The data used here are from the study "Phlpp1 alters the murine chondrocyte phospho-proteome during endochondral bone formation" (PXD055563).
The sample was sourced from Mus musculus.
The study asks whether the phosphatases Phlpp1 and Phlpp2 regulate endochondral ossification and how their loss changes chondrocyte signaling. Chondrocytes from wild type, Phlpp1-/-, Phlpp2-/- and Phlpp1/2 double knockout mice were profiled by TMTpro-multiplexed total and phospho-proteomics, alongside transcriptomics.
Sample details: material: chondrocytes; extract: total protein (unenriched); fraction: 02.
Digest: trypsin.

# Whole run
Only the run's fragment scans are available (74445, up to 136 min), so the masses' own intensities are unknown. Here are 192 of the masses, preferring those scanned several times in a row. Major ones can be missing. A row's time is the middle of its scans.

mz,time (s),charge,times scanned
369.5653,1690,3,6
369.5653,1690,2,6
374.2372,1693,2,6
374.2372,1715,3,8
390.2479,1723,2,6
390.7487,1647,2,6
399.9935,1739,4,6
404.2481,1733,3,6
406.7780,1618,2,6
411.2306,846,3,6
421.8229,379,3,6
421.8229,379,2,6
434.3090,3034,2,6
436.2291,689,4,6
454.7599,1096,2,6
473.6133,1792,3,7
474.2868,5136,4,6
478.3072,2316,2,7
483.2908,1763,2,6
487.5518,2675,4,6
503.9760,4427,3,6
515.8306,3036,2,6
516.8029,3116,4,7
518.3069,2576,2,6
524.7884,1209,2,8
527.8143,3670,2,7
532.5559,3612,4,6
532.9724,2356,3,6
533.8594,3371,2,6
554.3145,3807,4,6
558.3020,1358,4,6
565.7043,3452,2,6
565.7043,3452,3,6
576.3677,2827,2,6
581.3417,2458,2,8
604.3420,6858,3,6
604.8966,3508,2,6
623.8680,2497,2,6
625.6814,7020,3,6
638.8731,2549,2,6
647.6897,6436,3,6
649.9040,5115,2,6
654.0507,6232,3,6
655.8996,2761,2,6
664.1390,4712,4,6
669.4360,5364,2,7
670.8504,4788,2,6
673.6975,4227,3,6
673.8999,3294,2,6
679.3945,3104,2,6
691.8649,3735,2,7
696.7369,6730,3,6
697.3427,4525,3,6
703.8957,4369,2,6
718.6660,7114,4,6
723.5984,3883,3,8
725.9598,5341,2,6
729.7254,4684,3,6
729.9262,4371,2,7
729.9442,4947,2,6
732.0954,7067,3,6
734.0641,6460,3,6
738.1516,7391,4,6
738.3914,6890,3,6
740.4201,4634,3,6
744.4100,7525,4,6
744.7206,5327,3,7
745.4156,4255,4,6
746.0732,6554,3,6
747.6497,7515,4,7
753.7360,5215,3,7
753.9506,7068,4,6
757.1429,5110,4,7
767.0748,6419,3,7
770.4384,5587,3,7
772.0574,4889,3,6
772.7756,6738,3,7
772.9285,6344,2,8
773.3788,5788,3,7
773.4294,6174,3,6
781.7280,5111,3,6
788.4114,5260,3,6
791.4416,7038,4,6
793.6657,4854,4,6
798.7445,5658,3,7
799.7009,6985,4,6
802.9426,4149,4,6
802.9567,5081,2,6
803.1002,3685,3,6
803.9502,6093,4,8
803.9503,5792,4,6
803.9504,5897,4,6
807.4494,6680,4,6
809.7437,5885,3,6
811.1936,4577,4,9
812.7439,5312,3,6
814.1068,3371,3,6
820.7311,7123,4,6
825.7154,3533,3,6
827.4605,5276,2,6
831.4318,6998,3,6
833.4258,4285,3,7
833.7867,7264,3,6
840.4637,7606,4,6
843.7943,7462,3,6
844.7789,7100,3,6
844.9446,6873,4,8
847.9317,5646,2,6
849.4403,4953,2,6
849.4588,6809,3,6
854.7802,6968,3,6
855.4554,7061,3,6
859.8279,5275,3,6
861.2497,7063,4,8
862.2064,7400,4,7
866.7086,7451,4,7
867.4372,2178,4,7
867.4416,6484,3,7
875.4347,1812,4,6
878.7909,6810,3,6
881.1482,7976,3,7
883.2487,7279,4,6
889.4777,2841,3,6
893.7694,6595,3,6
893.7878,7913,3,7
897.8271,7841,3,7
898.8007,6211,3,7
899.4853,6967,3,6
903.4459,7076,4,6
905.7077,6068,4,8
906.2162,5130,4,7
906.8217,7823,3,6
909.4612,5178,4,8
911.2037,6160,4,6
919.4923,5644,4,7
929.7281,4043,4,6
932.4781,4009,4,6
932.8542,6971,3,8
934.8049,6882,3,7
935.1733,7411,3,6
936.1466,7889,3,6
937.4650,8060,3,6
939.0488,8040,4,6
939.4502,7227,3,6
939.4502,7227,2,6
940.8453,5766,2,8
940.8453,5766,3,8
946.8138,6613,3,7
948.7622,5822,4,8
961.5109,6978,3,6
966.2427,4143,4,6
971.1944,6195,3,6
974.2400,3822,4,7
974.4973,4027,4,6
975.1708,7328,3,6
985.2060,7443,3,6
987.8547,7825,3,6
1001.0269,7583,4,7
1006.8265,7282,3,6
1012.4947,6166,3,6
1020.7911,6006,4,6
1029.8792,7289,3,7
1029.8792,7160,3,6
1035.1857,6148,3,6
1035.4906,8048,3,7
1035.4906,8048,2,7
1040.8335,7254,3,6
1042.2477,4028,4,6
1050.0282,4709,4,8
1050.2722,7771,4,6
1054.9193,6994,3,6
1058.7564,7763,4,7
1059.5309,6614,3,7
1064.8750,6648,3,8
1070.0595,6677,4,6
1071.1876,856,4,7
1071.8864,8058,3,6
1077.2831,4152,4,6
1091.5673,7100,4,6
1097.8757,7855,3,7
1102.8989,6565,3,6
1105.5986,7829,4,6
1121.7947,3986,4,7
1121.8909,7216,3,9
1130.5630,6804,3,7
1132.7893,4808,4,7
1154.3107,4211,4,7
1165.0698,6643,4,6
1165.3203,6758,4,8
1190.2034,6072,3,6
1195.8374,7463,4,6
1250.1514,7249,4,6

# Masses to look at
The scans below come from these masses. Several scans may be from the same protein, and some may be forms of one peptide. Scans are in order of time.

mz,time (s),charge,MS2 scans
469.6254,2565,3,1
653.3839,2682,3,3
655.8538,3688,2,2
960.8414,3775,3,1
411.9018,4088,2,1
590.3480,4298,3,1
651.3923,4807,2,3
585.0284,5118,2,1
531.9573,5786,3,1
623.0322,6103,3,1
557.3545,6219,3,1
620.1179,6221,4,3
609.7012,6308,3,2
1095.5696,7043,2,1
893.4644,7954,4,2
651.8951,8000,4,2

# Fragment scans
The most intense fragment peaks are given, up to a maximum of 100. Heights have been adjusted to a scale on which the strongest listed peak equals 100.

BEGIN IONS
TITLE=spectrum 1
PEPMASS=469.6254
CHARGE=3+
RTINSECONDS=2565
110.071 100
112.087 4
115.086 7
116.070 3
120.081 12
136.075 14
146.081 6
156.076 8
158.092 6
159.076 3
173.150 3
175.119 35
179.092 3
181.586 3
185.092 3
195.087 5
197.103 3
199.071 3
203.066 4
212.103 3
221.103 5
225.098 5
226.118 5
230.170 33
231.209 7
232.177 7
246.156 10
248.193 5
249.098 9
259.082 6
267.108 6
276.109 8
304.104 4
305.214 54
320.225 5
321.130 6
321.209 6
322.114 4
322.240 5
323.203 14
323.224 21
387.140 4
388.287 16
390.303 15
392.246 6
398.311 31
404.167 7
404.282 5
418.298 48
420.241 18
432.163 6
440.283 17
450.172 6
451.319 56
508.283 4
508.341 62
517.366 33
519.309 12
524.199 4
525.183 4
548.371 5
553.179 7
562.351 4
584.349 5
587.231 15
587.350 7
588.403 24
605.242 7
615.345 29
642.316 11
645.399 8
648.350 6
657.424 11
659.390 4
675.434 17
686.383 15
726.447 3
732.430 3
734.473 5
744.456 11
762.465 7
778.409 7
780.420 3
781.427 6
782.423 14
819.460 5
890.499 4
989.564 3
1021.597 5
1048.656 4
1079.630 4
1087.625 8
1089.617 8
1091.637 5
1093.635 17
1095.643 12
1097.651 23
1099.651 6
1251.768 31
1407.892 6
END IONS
Hits:
#1 (tmtpro)-IVASSHGK(tmtpro): high, 99%
Source protein: SWI/SNF-related matrix-associated actin-dependent regulator of chromatin subfamily B member 1 (Smarcb1, Q9Z0H3)
Matched peaks:
ion	m/z
immonium H	110.071
cleaved tag	305.214
y3 2+	323.203
a1	390.303
b1	418.298
y1	451.319
y2	508.341
b2	517.366
b3	588.403
y3	645.399
b4-H2O	657.424
b4	675.434
y4	732.430
a5	734.473
b5-H2O	744.456
b5	762.465
y5	819.460
y6	890.499
y7	989.564

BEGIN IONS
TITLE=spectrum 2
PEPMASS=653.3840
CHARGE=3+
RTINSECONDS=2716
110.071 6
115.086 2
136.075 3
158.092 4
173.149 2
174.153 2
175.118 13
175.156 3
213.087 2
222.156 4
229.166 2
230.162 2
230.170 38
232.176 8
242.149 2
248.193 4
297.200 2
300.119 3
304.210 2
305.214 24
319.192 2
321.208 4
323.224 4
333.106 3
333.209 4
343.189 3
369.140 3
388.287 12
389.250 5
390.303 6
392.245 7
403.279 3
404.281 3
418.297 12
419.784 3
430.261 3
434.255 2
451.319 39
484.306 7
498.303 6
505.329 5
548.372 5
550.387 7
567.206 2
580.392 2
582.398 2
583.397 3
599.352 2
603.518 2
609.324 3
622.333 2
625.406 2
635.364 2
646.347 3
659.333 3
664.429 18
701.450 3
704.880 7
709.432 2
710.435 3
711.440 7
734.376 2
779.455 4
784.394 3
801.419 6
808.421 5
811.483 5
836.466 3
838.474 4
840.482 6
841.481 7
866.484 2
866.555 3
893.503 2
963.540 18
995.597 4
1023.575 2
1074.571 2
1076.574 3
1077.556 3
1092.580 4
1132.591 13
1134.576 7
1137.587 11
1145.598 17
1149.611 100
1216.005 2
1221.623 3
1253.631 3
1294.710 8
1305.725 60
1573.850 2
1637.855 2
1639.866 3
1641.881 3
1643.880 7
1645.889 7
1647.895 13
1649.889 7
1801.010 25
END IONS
Hits:
#1 (tmtpro)-K(tmtpro)EEPSN(deam)NVK(tmtpro): high, 99%
Source protein: Importin subunit beta-1 (Kpnb1, P70168)
Matched peaks:
ion	m/z
cleaved tag	305.214
y1	451.319
b3 2+	498.303
y2	550.387
y3	664.429
b7 2+	704.880
y4	779.455
y5	866.484
b2	866.555
y6	963.540
b3	995.597
y7-H2O	1074.571
y7	1092.580
y8	1221.623
b6	1294.710

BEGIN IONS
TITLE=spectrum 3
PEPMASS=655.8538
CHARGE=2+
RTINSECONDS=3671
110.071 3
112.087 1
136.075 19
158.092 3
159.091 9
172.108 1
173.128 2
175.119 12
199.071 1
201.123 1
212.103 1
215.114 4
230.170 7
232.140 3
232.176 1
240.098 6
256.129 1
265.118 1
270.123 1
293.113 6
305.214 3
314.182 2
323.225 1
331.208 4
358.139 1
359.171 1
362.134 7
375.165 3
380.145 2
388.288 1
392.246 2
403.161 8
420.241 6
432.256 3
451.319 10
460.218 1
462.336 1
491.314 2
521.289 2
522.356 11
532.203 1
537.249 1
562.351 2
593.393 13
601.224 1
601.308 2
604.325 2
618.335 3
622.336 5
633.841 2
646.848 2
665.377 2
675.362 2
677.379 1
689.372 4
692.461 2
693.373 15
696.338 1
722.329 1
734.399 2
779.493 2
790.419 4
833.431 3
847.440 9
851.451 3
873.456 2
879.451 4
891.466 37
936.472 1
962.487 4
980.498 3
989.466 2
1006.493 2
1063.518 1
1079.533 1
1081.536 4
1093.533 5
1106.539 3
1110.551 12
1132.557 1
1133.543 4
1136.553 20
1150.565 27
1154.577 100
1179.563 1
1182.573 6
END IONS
Hits:
#1 (tmtpro)-DTTAWTVGR: high, 99%
Source protein: Importin subunit beta-1 (Kpnb1, P70168)
Matched peaks:
ion	m/z
immonium R-NH3	112.087
y1-NH3	158.092
immonium W	159.091
y1	175.119
y2-NH3	215.114
y2	232.140
cleaved tag	305.214
y3-NH3	314.182
y3	331.208
TAW internal	359.171
a1	392.246
b1	420.241
y4	432.256
TTAW internal	460.218
b2	521.289
y5-NH3	601.308
b3-H2O	604.325
y5	618.335
b3	622.336
precursor-H2O 2+	646.848
a4	665.377
b4-H2O	675.362
y6	689.372
b4	693.373
y7	790.419
y8-H2O	873.456
b5	879.451
y8	891.466
b6-H2O	962.487
b6	980.498

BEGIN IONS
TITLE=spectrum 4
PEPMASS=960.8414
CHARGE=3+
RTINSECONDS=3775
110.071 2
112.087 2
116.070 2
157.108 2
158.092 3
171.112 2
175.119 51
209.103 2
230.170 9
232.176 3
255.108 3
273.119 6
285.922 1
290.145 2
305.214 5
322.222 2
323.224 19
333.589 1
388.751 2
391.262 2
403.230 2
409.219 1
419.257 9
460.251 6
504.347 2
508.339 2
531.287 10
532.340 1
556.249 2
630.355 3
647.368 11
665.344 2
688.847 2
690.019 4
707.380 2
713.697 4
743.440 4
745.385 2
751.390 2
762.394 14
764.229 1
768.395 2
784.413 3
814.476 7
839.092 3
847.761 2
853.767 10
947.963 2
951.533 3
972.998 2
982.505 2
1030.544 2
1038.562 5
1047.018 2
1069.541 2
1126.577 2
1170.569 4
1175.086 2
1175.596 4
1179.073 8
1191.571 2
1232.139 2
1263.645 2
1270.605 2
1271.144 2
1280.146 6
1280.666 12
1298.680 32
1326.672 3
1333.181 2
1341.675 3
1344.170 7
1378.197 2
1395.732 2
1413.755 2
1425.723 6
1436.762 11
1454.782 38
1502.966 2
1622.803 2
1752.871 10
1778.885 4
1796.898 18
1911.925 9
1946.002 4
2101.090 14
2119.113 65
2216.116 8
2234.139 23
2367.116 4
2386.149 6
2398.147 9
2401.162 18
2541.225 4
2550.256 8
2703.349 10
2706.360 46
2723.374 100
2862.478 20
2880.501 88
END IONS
Hits:
#1 (tmtpro)-VTQSYARSTAVMSMVGYIIGLGDR selected as M+1: fairly high, 85%
Source protein: Serine/threonine-protein kinase SMG1 (Smg1, Q8BKX6)
Matched peaks:
ion	m/z
immonium R-NH3	112.087
y1-H2O	157.108
y1-NH3	158.092
y1	175.119
y2-NH3	273.119
y2	290.145
cleaved tag	305.214
y4	460.251
y6	630.355
y7	743.440
y12-NH3	1263.645
y12	1280.666
y17-NH3	1752.871

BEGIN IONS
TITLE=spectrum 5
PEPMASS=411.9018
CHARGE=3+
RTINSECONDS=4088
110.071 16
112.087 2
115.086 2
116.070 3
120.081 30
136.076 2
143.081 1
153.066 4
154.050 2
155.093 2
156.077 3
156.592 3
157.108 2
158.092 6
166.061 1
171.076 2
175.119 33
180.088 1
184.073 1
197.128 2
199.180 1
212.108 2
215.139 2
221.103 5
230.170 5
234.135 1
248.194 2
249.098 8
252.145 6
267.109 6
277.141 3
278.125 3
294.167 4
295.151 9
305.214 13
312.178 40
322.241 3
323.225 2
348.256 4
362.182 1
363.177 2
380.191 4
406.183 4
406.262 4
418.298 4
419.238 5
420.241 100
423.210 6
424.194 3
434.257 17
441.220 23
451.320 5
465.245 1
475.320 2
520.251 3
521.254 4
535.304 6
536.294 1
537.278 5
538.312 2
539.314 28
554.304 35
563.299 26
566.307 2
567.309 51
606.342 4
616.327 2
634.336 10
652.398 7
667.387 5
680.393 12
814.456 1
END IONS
Hits:
#1 (tmtpro)-DFLLEHR: high, 99%
Source protein: Syntaxin-18 (Stx18, Q8VDS8)
Matched peaks:
ion	m/z
immonium H	110.071
immonium R-NH3	112.087
immonium F	120.081
y2 2+	156.592
y1-H2O	157.108
y1-NH3	158.092
y1	175.119
y3-H2O 2+	212.108
EH-H2O internal	249.098
EH internal	267.109
y2-H2O	294.167
y2-NH3	295.151
cleaved tag	305.214
y2	312.178
LEH-H2O internal	362.182
LEH internal	380.191
b1	420.241
y3-H2O	423.210
y3-NH3	424.194
y3	441.220
y4-H2O	536.294
y4-NH3	537.278
a2	539.314
y4	554.304
b2	567.309
a3	652.398
y5	667.387
b3	680.393
y6	814.456

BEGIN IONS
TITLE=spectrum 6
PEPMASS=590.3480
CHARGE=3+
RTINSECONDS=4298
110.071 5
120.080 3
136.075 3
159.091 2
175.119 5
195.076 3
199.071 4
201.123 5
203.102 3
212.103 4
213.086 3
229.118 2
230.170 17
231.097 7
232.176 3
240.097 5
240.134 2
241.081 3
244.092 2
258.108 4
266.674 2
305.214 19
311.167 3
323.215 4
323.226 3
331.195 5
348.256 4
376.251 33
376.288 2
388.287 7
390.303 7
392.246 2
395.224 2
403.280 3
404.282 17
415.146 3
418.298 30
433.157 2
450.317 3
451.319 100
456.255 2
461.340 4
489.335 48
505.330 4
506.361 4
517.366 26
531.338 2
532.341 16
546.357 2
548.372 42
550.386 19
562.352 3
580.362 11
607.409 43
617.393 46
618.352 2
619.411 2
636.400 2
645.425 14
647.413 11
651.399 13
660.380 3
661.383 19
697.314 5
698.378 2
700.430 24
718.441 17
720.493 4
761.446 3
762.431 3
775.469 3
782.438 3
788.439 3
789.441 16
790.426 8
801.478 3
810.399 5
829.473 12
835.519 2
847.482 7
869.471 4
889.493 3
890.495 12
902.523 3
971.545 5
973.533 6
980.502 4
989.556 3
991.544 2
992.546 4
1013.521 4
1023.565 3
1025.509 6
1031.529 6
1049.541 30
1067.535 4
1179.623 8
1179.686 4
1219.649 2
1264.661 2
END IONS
Hits:
#1 (tmtpro)-AIQTESDLGVK(tmtpro): high, 99%
Source protein: Large ribosomal subunit protein mL46 (Mrpl46, Q9EQI8)
Matched peaks:
ion	m/z
DL-CO internal	201.123
TE-CO internal	203.102
TE-H2O internal	213.086
DL internal	229.118
TE internal	231.097
cleaved tag	305.214
a1	348.256
b1	376.251
TESD internal	433.157
y1	451.319
a2	461.340
b2	489.335
y2	550.386
y3	607.409
b3	617.393
b4-H2O	700.430
b4	718.441
y4	720.493
b5-H2O	829.473
y5	835.519
b5	847.482
b7-H2O	1031.529
b7	1049.541
b9	1219.649
Likely interfering peptide: (tmtpro)-VQEQLSMAEK(tmtpro) (3+), giving b2 532.341, y2 580.362, y3 651.399, b3 661.383, y4 782.438, b4 789.441, y5 869.471, b5 902.523, b6 989.556

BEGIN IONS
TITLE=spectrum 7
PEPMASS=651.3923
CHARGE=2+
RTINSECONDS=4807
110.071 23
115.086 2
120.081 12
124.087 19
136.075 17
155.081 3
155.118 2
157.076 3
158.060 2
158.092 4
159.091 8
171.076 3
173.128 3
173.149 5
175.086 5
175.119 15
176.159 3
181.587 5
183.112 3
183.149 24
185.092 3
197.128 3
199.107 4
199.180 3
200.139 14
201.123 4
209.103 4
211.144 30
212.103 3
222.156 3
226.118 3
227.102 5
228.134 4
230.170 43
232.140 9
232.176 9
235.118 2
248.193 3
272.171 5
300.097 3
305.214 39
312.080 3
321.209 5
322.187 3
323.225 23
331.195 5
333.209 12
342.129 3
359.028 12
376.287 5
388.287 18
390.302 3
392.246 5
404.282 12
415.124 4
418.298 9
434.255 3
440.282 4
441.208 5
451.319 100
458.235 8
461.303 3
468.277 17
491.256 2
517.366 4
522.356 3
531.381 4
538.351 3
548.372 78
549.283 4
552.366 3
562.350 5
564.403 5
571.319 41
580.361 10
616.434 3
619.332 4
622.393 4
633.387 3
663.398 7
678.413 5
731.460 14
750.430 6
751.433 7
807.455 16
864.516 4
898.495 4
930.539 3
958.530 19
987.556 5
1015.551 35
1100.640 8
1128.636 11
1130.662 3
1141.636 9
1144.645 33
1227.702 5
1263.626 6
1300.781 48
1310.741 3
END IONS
Hits:
#1 (tmtpro)-VIVDIPEGR: fairly high, 90%
Source protein: SH3 domain-containing protein 19 (Sh3d19, Q91X43)
Matched peaks:
ion	m/z
y1-NH3	158.092
y1	175.119
y2	232.140
cleaved tag	305.214
a1	376.287
b1	404.282
y4-NH3	441.208
y4	458.235
b2	517.366
y5	571.319
b3	616.434
b4	731.460
y8	898.495

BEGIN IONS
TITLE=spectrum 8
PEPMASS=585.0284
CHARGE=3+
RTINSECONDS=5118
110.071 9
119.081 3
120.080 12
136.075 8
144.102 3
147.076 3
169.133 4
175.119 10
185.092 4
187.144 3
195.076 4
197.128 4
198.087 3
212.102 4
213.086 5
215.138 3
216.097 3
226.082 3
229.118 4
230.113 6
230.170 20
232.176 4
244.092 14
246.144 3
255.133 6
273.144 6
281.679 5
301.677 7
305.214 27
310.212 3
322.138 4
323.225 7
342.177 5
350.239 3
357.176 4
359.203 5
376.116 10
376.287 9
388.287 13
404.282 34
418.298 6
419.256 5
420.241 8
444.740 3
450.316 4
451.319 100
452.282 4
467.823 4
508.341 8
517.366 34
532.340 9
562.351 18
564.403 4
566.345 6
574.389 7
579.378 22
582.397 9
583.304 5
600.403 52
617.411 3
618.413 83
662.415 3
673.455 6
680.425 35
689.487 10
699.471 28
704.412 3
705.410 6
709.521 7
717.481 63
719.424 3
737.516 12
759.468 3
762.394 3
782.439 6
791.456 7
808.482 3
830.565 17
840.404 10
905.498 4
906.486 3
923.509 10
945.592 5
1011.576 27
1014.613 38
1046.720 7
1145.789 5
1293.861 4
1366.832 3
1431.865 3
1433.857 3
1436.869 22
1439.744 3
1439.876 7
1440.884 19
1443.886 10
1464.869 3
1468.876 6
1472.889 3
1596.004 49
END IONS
Hits:
#1 (tmtpro)-VLTVIN(deam)QTQK(tmtpro): high, 99%
Source protein: Large ribosomal subunit protein uL29 (Rpl35, Q6ZWV7)
Matched peaks:
ion	m/z
LT-CO internal	187.144
LT-H2O internal	197.128
QT-H2O internal	212.102
LT internal	215.138
N(deam)Q-CO internal	216.097
IN(deam) internal	229.118
QT internal	230.113
N(deam)Q internal	244.092
y2-NH3 2+	281.679
cleaved tag	305.214
IN(deam)Q internal	357.176
a1	376.287
b1	404.282
y1	451.319
b2	517.366
y2-NH3	562.351
y2	579.378
b3-H2O	600.403
b3	618.413
y3-H2O	662.415
y3	680.425
a4	689.487
b4-H2O	699.471
b4	717.481
y4-NH3	791.456
y4	808.482
b5	830.565
y5-H2O	905.498
y5-NH3	906.486
y5	923.509
b6	945.592

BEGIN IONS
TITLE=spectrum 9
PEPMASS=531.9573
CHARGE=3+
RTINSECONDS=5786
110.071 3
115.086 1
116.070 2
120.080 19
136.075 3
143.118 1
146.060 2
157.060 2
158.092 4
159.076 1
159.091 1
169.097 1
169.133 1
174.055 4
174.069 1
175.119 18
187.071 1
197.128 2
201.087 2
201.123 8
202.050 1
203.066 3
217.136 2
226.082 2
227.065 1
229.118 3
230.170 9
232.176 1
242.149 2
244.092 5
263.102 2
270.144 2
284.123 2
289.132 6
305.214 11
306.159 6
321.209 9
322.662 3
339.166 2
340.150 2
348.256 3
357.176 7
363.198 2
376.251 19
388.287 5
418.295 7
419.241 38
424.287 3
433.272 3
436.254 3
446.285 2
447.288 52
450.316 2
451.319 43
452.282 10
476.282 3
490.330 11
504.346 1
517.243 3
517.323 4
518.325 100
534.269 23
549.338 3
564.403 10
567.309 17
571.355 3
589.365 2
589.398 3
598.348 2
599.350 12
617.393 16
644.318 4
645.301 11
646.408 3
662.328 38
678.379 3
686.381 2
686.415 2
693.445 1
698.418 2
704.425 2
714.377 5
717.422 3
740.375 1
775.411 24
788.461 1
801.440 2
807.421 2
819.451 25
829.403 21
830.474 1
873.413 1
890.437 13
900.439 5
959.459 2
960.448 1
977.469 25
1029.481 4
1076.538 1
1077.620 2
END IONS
Hits:
#1 (tmtpro)-AAAVSDIQDLMR: high, 99%
Source protein: 26S proteasome non-ATPase regulatory subunit 9 (Psmd9, Q9CR00)
Matched peaks:
ion	m/z
y1-NH3	158.092
y1	175.119
DI-CO internal	201.123
SD internal	203.066
DI internal	229.118
IQ internal	242.149
QD internal	244.092
y2-NH3	289.132
cleaved tag	305.214
y2	306.159
y5-H2O 2+	322.662
a1	348.256
DIQ internal	357.176
b1	376.251
y3	419.241
b2	447.288
a3	490.330
y4-NH3	517.243
b3	518.325
y4	534.269
a4	589.398
b4	617.393
y5-H2O	644.318
y5-NH3	645.301
y5	662.328
b5-H2O	686.415
b5	704.425
y6	775.411
b6-H2O	801.440
b6	819.451
y7-NH3	873.413
y7	890.437
y8-H2O	959.459
y8-NH3	960.448
y8	977.469
y9	1076.538

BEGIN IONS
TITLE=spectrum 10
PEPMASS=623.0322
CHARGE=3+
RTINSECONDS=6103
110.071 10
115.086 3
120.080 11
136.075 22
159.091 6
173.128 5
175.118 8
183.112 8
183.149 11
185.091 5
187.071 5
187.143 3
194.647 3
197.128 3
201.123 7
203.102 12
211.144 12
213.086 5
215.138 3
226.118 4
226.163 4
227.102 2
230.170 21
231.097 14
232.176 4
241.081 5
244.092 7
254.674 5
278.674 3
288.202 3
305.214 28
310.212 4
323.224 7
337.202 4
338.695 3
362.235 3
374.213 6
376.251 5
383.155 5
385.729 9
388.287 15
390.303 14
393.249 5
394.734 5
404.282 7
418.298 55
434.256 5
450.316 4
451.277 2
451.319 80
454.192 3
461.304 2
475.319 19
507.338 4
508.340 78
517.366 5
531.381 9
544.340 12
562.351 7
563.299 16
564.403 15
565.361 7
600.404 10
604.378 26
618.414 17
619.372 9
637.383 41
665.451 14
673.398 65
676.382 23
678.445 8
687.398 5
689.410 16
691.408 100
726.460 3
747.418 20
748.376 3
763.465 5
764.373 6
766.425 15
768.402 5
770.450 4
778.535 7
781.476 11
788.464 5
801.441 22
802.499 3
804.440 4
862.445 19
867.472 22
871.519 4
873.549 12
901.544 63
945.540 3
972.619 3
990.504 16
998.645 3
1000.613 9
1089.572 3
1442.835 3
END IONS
Hits:
#1 (tmtpro)-IWSPLVTEEGK(tmtpro): high, 99%
Source protein: PDZ and LIM domain protein 1 (Pdlim1, O70400)
Matched peaks:
ion	m/z
immonium W	159.091
VT-CO internal	173.128
VT-H2O internal	183.112
PL-CO internal	183.149
SP internal	185.091
EG internal	187.071
VT internal	201.123
TE-CO internal	203.102
PL internal	211.144
TE-H2O internal	213.086
y1 2+	226.163
TE internal	231.097
y2 2+	254.674
cleaved tag	305.214
PLV internal	310.212
a1	390.303
b1	418.298
y1	451.319
y2	508.340
b2	604.378
y3-H2O	619.372
y3	637.383
b3-H2O	673.398
b3	691.408
y4	766.425
b4-H2O	770.450
b4	788.464
y5	867.472
a5	873.549
b5	901.544
a6	972.619
b6	1000.613

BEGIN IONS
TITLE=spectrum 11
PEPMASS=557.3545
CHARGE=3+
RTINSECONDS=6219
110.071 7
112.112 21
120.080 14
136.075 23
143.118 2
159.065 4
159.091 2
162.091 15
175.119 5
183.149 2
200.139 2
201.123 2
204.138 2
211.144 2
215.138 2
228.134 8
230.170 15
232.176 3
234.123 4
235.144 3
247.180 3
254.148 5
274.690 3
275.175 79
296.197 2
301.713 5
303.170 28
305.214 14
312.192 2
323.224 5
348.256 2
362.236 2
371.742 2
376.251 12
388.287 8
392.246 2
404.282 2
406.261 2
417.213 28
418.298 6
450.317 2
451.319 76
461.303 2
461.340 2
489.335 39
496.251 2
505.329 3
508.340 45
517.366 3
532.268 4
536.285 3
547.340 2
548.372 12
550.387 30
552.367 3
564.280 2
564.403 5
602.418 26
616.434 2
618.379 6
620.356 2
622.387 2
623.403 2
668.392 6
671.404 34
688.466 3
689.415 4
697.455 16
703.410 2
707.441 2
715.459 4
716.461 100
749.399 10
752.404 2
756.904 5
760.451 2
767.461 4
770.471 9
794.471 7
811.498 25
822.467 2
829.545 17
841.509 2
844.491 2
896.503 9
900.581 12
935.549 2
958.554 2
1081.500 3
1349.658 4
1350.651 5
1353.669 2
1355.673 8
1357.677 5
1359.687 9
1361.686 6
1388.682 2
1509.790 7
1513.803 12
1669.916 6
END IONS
Hits:
#1 (tmtpro)-AIINLAVYGK(tmtpro): high, 99%
Source protein: Carboxypeptidase Q (Cpq, Q9WVJ3)
Matched peaks:
ion	m/z
immonium Y	136.075
IN-CO internal	200.139
IN internal	228.134
cleaved tag	305.214
a1	348.256
b1	376.251
y1	451.319
a2	461.340
b2	489.335
y2	508.340
b3	602.418
y3	671.404
a4	688.466
b4	716.461
y4	770.471
b5	829.545
y5	841.509
b6	900.581

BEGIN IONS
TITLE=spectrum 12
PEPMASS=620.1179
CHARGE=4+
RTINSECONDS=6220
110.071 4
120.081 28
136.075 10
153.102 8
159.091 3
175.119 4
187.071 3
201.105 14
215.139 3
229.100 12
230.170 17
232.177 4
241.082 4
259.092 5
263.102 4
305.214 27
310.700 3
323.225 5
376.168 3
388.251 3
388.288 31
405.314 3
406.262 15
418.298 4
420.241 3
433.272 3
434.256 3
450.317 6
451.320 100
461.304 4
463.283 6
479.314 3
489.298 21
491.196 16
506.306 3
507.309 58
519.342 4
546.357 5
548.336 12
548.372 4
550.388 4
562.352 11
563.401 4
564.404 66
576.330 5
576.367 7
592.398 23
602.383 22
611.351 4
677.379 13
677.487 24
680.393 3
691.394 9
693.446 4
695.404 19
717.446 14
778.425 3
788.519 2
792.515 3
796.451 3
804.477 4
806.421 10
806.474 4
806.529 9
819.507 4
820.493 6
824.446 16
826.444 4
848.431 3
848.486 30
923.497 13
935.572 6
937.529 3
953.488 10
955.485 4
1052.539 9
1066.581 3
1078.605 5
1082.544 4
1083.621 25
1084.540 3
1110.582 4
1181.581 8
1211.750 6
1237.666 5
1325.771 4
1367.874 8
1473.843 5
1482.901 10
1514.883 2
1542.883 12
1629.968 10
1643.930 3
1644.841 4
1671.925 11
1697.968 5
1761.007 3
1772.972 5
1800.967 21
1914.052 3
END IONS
Hits:
#1 (tmtpro)-TTLPMFDK(tmtpro)EELLK(tmtpro): high, 99%
Source protein: Branched-chain-amino-acid aminotransferase, cytosolic (Bcat1, P24288)
Matched peaks:
ion	m/z
immonium F	120.081
PM-CO internal	201.105
TL internal	215.139
PM internal	229.100
EE-H2O internal	241.082
EE internal	259.092
FD internal	263.102
cleaved tag	305.214
PMF internal	376.168
b1	406.262
y1	451.320
a2	479.314
b2-H2O	489.298
PMFD internal	491.196
b2	507.309
DK(tmtpro) internal	548.336
K(tmtpro)E internal	562.352
y2	564.404
a3	592.398
b3-H2O	602.383
DK(tmtpro)E internal	677.379
y3	677.487
K(tmtpro)EE internal	691.394
FDK(tmtpro) internal	695.404
b4	717.446
y4-H2O	788.519
K(tmtpro)EEL internal	804.477
DK(tmtpro)EE internal	806.421
y4	806.529
a5	820.493
FDK(tmtpro)E internal	824.446
MFDK(tmtpro) internal	826.444
b5	848.486
PMFDK(tmtpro) internal	923.497
y5	935.572
PMFDK(tmtpro)E internal	1052.539
b7	1110.582
y6	1367.874
y7	1482.901
a8	1514.883
b8	1542.883
y8	1629.968
a9	1643.930
b9	1671.925
y9	1761.007
a10	1772.972
b10	1800.967
b11	1914.052

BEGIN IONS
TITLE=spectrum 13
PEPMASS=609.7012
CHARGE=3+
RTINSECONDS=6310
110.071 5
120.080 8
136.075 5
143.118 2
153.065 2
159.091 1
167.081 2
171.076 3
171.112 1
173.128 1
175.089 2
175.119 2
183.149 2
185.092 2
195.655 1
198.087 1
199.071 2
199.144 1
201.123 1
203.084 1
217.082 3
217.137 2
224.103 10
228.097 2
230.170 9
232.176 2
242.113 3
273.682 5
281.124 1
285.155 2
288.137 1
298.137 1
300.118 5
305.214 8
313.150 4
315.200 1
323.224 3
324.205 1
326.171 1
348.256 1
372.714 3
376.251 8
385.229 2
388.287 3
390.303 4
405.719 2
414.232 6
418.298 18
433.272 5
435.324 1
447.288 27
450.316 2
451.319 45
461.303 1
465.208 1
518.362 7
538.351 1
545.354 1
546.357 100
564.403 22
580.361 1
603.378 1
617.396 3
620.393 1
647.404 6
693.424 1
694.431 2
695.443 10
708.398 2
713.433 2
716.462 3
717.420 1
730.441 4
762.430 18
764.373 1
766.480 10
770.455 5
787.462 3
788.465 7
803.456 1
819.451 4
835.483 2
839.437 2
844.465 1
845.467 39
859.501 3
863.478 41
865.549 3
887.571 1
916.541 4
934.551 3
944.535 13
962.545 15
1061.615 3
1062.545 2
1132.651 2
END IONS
Hits:
#1 (tmtpro)-IQTDTVVAMLK(tmtpro): high, 99%
Source protein: Porphobilinogen deaminase (Hmbs, P22907)
Matched peaks:
ion	m/z
VA-CO internal	143.118
VA internal	171.112
TV-CO internal	173.128
AM-CO internal	175.089
TD-H2O internal	199.071
VV internal	199.144
TV internal	201.123
AM internal	203.084
TD internal	217.082
cleaved tag	305.214
a1	390.303
b1	418.298
y1	451.319
a2	518.362
b2	546.357
y2	564.403
b3	647.404
y3	695.443
b4	762.430
y4	766.480
a5	835.483
b5-H2O	845.467
b5	863.478
y5	865.549
a6	934.551
b6-H2O	944.535
b6	962.545
b7	1061.615
b8	1132.651

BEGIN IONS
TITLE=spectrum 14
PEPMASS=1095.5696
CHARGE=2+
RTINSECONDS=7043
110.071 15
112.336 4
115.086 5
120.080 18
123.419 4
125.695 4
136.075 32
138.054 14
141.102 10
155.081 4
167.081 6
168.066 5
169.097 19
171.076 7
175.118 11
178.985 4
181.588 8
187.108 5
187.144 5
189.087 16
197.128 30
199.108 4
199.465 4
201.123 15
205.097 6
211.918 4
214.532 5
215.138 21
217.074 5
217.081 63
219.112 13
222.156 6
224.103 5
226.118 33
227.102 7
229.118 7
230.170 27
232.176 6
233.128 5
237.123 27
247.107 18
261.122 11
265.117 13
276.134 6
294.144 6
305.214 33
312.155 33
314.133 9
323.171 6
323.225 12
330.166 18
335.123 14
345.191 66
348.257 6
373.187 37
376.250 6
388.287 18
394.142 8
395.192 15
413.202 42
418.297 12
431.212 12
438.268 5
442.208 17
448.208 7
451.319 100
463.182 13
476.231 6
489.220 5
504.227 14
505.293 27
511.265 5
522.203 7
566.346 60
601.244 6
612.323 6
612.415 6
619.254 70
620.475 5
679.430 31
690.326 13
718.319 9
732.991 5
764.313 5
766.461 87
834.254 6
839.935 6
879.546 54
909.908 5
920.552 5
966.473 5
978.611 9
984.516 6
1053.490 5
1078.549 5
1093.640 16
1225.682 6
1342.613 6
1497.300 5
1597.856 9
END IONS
Hits:
#1 TDITYPAGFMDVISIDK(tmtpro): high, 99%
Source protein: Small ribosomal subunit protein eS4 (Rps4x, P62702)
Matched peaks:
ion	m/z
immonium F	120.080
immonium Y	136.075
a2	189.087
b2	217.081
PAG internal	226.118
AGF internal	276.134
cleaved tag	305.214
b3-H2O	312.155
b3	330.166
PAGF internal	373.187
FMD internal	394.142
b4-H2O	413.202
b4	431.212
y1	451.319
PAGFM internal	504.227
y2	566.346
PAGFMD internal	619.254
y3	679.430
y4	766.461
y5	879.546
y6	978.611
y7	1093.640

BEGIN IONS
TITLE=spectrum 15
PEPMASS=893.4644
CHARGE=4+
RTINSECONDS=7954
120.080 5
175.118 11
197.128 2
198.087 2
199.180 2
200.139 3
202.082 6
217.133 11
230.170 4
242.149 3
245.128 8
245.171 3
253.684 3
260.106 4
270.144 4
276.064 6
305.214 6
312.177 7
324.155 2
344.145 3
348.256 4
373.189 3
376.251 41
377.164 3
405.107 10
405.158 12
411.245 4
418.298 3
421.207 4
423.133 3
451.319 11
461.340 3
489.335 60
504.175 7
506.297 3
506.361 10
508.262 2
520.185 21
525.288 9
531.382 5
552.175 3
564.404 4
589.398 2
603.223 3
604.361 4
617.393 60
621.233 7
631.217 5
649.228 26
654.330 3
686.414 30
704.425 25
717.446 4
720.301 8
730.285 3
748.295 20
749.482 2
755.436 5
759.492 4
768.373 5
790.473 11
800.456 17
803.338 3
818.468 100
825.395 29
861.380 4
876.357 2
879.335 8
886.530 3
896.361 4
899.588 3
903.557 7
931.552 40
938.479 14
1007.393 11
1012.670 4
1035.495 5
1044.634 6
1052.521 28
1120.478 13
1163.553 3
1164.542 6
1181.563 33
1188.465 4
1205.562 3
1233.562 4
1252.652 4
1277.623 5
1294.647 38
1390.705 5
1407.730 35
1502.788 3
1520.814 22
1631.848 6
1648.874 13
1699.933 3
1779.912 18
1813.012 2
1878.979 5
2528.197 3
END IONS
Hits:
#1 (tmtpro)-ALQSNILPFC(cam)DEVMQLLLENLGNENVHR: high, 99%
Source protein: Importin subunit beta-1 (Kpnb1, P70168)
Matched peaks:
ion	m/z
immonium F	120.080
y1	175.118
SN internal	202.082
PF-CO internal	217.133
LQ internal	242.149
PF internal	245.128
MQ internal	260.106
C(cam)D internal	276.064
cleaved tag	305.214
y2	312.177
DEV internal	344.145
a1	348.256
MQL internal	373.189
b1	376.251
C(cam)DE internal	405.107
PFC(cam) internal	405.158
y3	411.245
FC(cam)D internal	423.133
a2	461.340
b2	489.335
C(cam)DEV internal	504.175
y4-NH3	508.262
PFC(cam)D internal	520.185
y4	525.288
FC(cam)DE internal	552.175
a3	589.398
b3	617.393
PFC(cam)DE internal	649.228
y5	654.330
b4-H2O	686.414
b4	704.425
PFC(cam)DEV internal	748.295
y6	768.373
a5	790.473
b5-H2O	800.456
b5	818.468
y7	825.395
a6	903.557
b6	931.552
y8	938.479
y9-NH3	1035.495
b7	1044.634
y9	1052.521
y10-H2O	1163.553
y10-NH3	1164.542
y10	1181.563
y11-NH3	1277.623
y11	1294.647
y12-NH3	1390.705
y12	1407.730
y13	1520.814
y14-NH3	1631.848
y14	1648.874
y15	1779.912
y16	1878.979

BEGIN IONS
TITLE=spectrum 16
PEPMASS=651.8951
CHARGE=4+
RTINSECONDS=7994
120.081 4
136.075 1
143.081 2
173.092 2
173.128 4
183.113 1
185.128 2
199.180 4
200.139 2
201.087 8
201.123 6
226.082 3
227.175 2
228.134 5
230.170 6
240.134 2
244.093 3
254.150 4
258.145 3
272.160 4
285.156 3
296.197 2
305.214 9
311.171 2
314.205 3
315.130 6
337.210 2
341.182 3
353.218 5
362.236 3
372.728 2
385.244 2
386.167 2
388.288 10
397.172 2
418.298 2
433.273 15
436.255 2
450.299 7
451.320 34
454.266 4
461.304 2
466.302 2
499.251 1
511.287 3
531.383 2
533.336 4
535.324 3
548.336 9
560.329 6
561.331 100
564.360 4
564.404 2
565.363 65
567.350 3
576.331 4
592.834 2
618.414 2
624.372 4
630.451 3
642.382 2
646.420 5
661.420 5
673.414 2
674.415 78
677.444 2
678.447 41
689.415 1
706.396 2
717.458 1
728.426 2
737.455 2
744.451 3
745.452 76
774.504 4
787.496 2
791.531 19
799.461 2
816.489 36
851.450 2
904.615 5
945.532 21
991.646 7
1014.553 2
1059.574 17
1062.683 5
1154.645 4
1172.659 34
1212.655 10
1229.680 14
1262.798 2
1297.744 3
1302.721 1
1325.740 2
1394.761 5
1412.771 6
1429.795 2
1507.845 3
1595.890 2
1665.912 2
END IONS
Hits:
#1 (tmtpro)-GAQLAAENLGISLASLLLNK(tmtpro): high, 99%
Source protein: Porphobilinogen deaminase (Hmbs, P22907)
Matched peaks:
ion	m/z
AA internal	143.081
AE-CO internal	173.092
IS-CO internal	173.128
IS-H2O internal	183.113
LA internal	185.128
LL-CO internal	199.180
NL-CO internal	200.139
AE internal	201.087
IS internal	201.123
EN-H2O internal	226.082
LL internal	227.175
NL internal	228.134
GIS-H2O internal	240.134
EN internal	244.093
SLA-H2O internal	254.150
GIS internal	258.145
SLA internal	272.160
NLG internal	285.156
ISL-H2O internal	296.197
cleaved tag	305.214
ISL internal	314.205
AEN internal	315.130
b1	362.236
ISLA internal	385.244
AAEN internal	386.167
b2	433.273
y1	451.320
a3	533.336
y2-NH3	548.336
b3	561.331
y2	565.363
a4	646.420
y3-NH3	661.420
b4	674.415
y3	678.447
a5	717.458
b5-NH3	728.426
b5	745.452
y4-NH3	774.504
y4	791.531
b6-NH3	799.461
b6	816.489
y5	904.615
b7	945.532
y6	991.646
b8	1059.574
y7	1062.683
b9-H2O	1154.645
b9	1172.659
b10-NH3	1212.655
b10	1229.680
y9	1262.798
b11-NH3	1325.740
b12-NH3	1412.771
b12	1429.795

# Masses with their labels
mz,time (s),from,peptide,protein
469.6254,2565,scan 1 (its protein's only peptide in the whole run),(tmtpro)-IVASSHGK(tmtpro),Smarcb1 (rests on one peptide)
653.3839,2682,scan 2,(tmtpro)-K(tmtpro)EEPSN(deam)NVK(tmtpro),Kpnb1
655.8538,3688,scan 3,(tmtpro)-DTTAWTVGR,Kpnb1
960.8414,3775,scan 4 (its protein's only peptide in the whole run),(tmtpro)-VTQSYARSTAVMSMVGYIIGLGDR selected as M+1,Smg1 (rests on one peptide)
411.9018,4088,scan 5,(tmtpro)-DFLLEHR,Stx18
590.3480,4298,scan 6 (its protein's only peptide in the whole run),(tmtpro)-AIQTESDLGVK(tmtpro),Mrpl46 (rests on one peptide)
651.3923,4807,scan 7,(tmtpro)-VIVDIPEGR,Sh3d19
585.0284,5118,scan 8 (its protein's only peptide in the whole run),(tmtpro)-VLTVIN(deam)QTQK(tmtpro),Rpl35 (rests on one peptide)
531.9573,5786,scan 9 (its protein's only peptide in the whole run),(tmtpro)-AAAVSDIQDLMR,Psmd9 (rests on one peptide)
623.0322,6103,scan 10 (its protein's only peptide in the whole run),(tmtpro)-IWSPLVTEEGK(tmtpro),Pdlim1 (rests on one peptide)
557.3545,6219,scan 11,(tmtpro)-AIINLAVYGK(tmtpro),Cpq
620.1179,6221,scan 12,(tmtpro)-TTLPMFDK(tmtpro)EELLK(tmtpro),Bcat1
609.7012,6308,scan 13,(tmtpro)-IQTDTVVAMLK(tmtpro),Hmbs
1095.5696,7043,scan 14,TDITYPAGFMDVISIDK(tmtpro),Rps4x
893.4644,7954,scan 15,(tmtpro)-ALQSNILPFC(cam)DEVMQLLLENLGNENVHR,Kpnb1
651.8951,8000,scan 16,(tmtpro)-GAQLAAENLGISLASLLLNK(tmtpro),Hmbs

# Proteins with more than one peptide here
- Scans 2, 3 and 15: 3 peptides of Importin subunit beta-1 (Kpnb1, P70168). These scans cover residues 183-191, 426-434 and 680-707 of its 876 residues.
- Scans 13 and 16: 2 peptides of Porphobilinogen deaminase (Hmbs, P22907). These scans cover residues 33-43 and 326-345 of its 361 residues.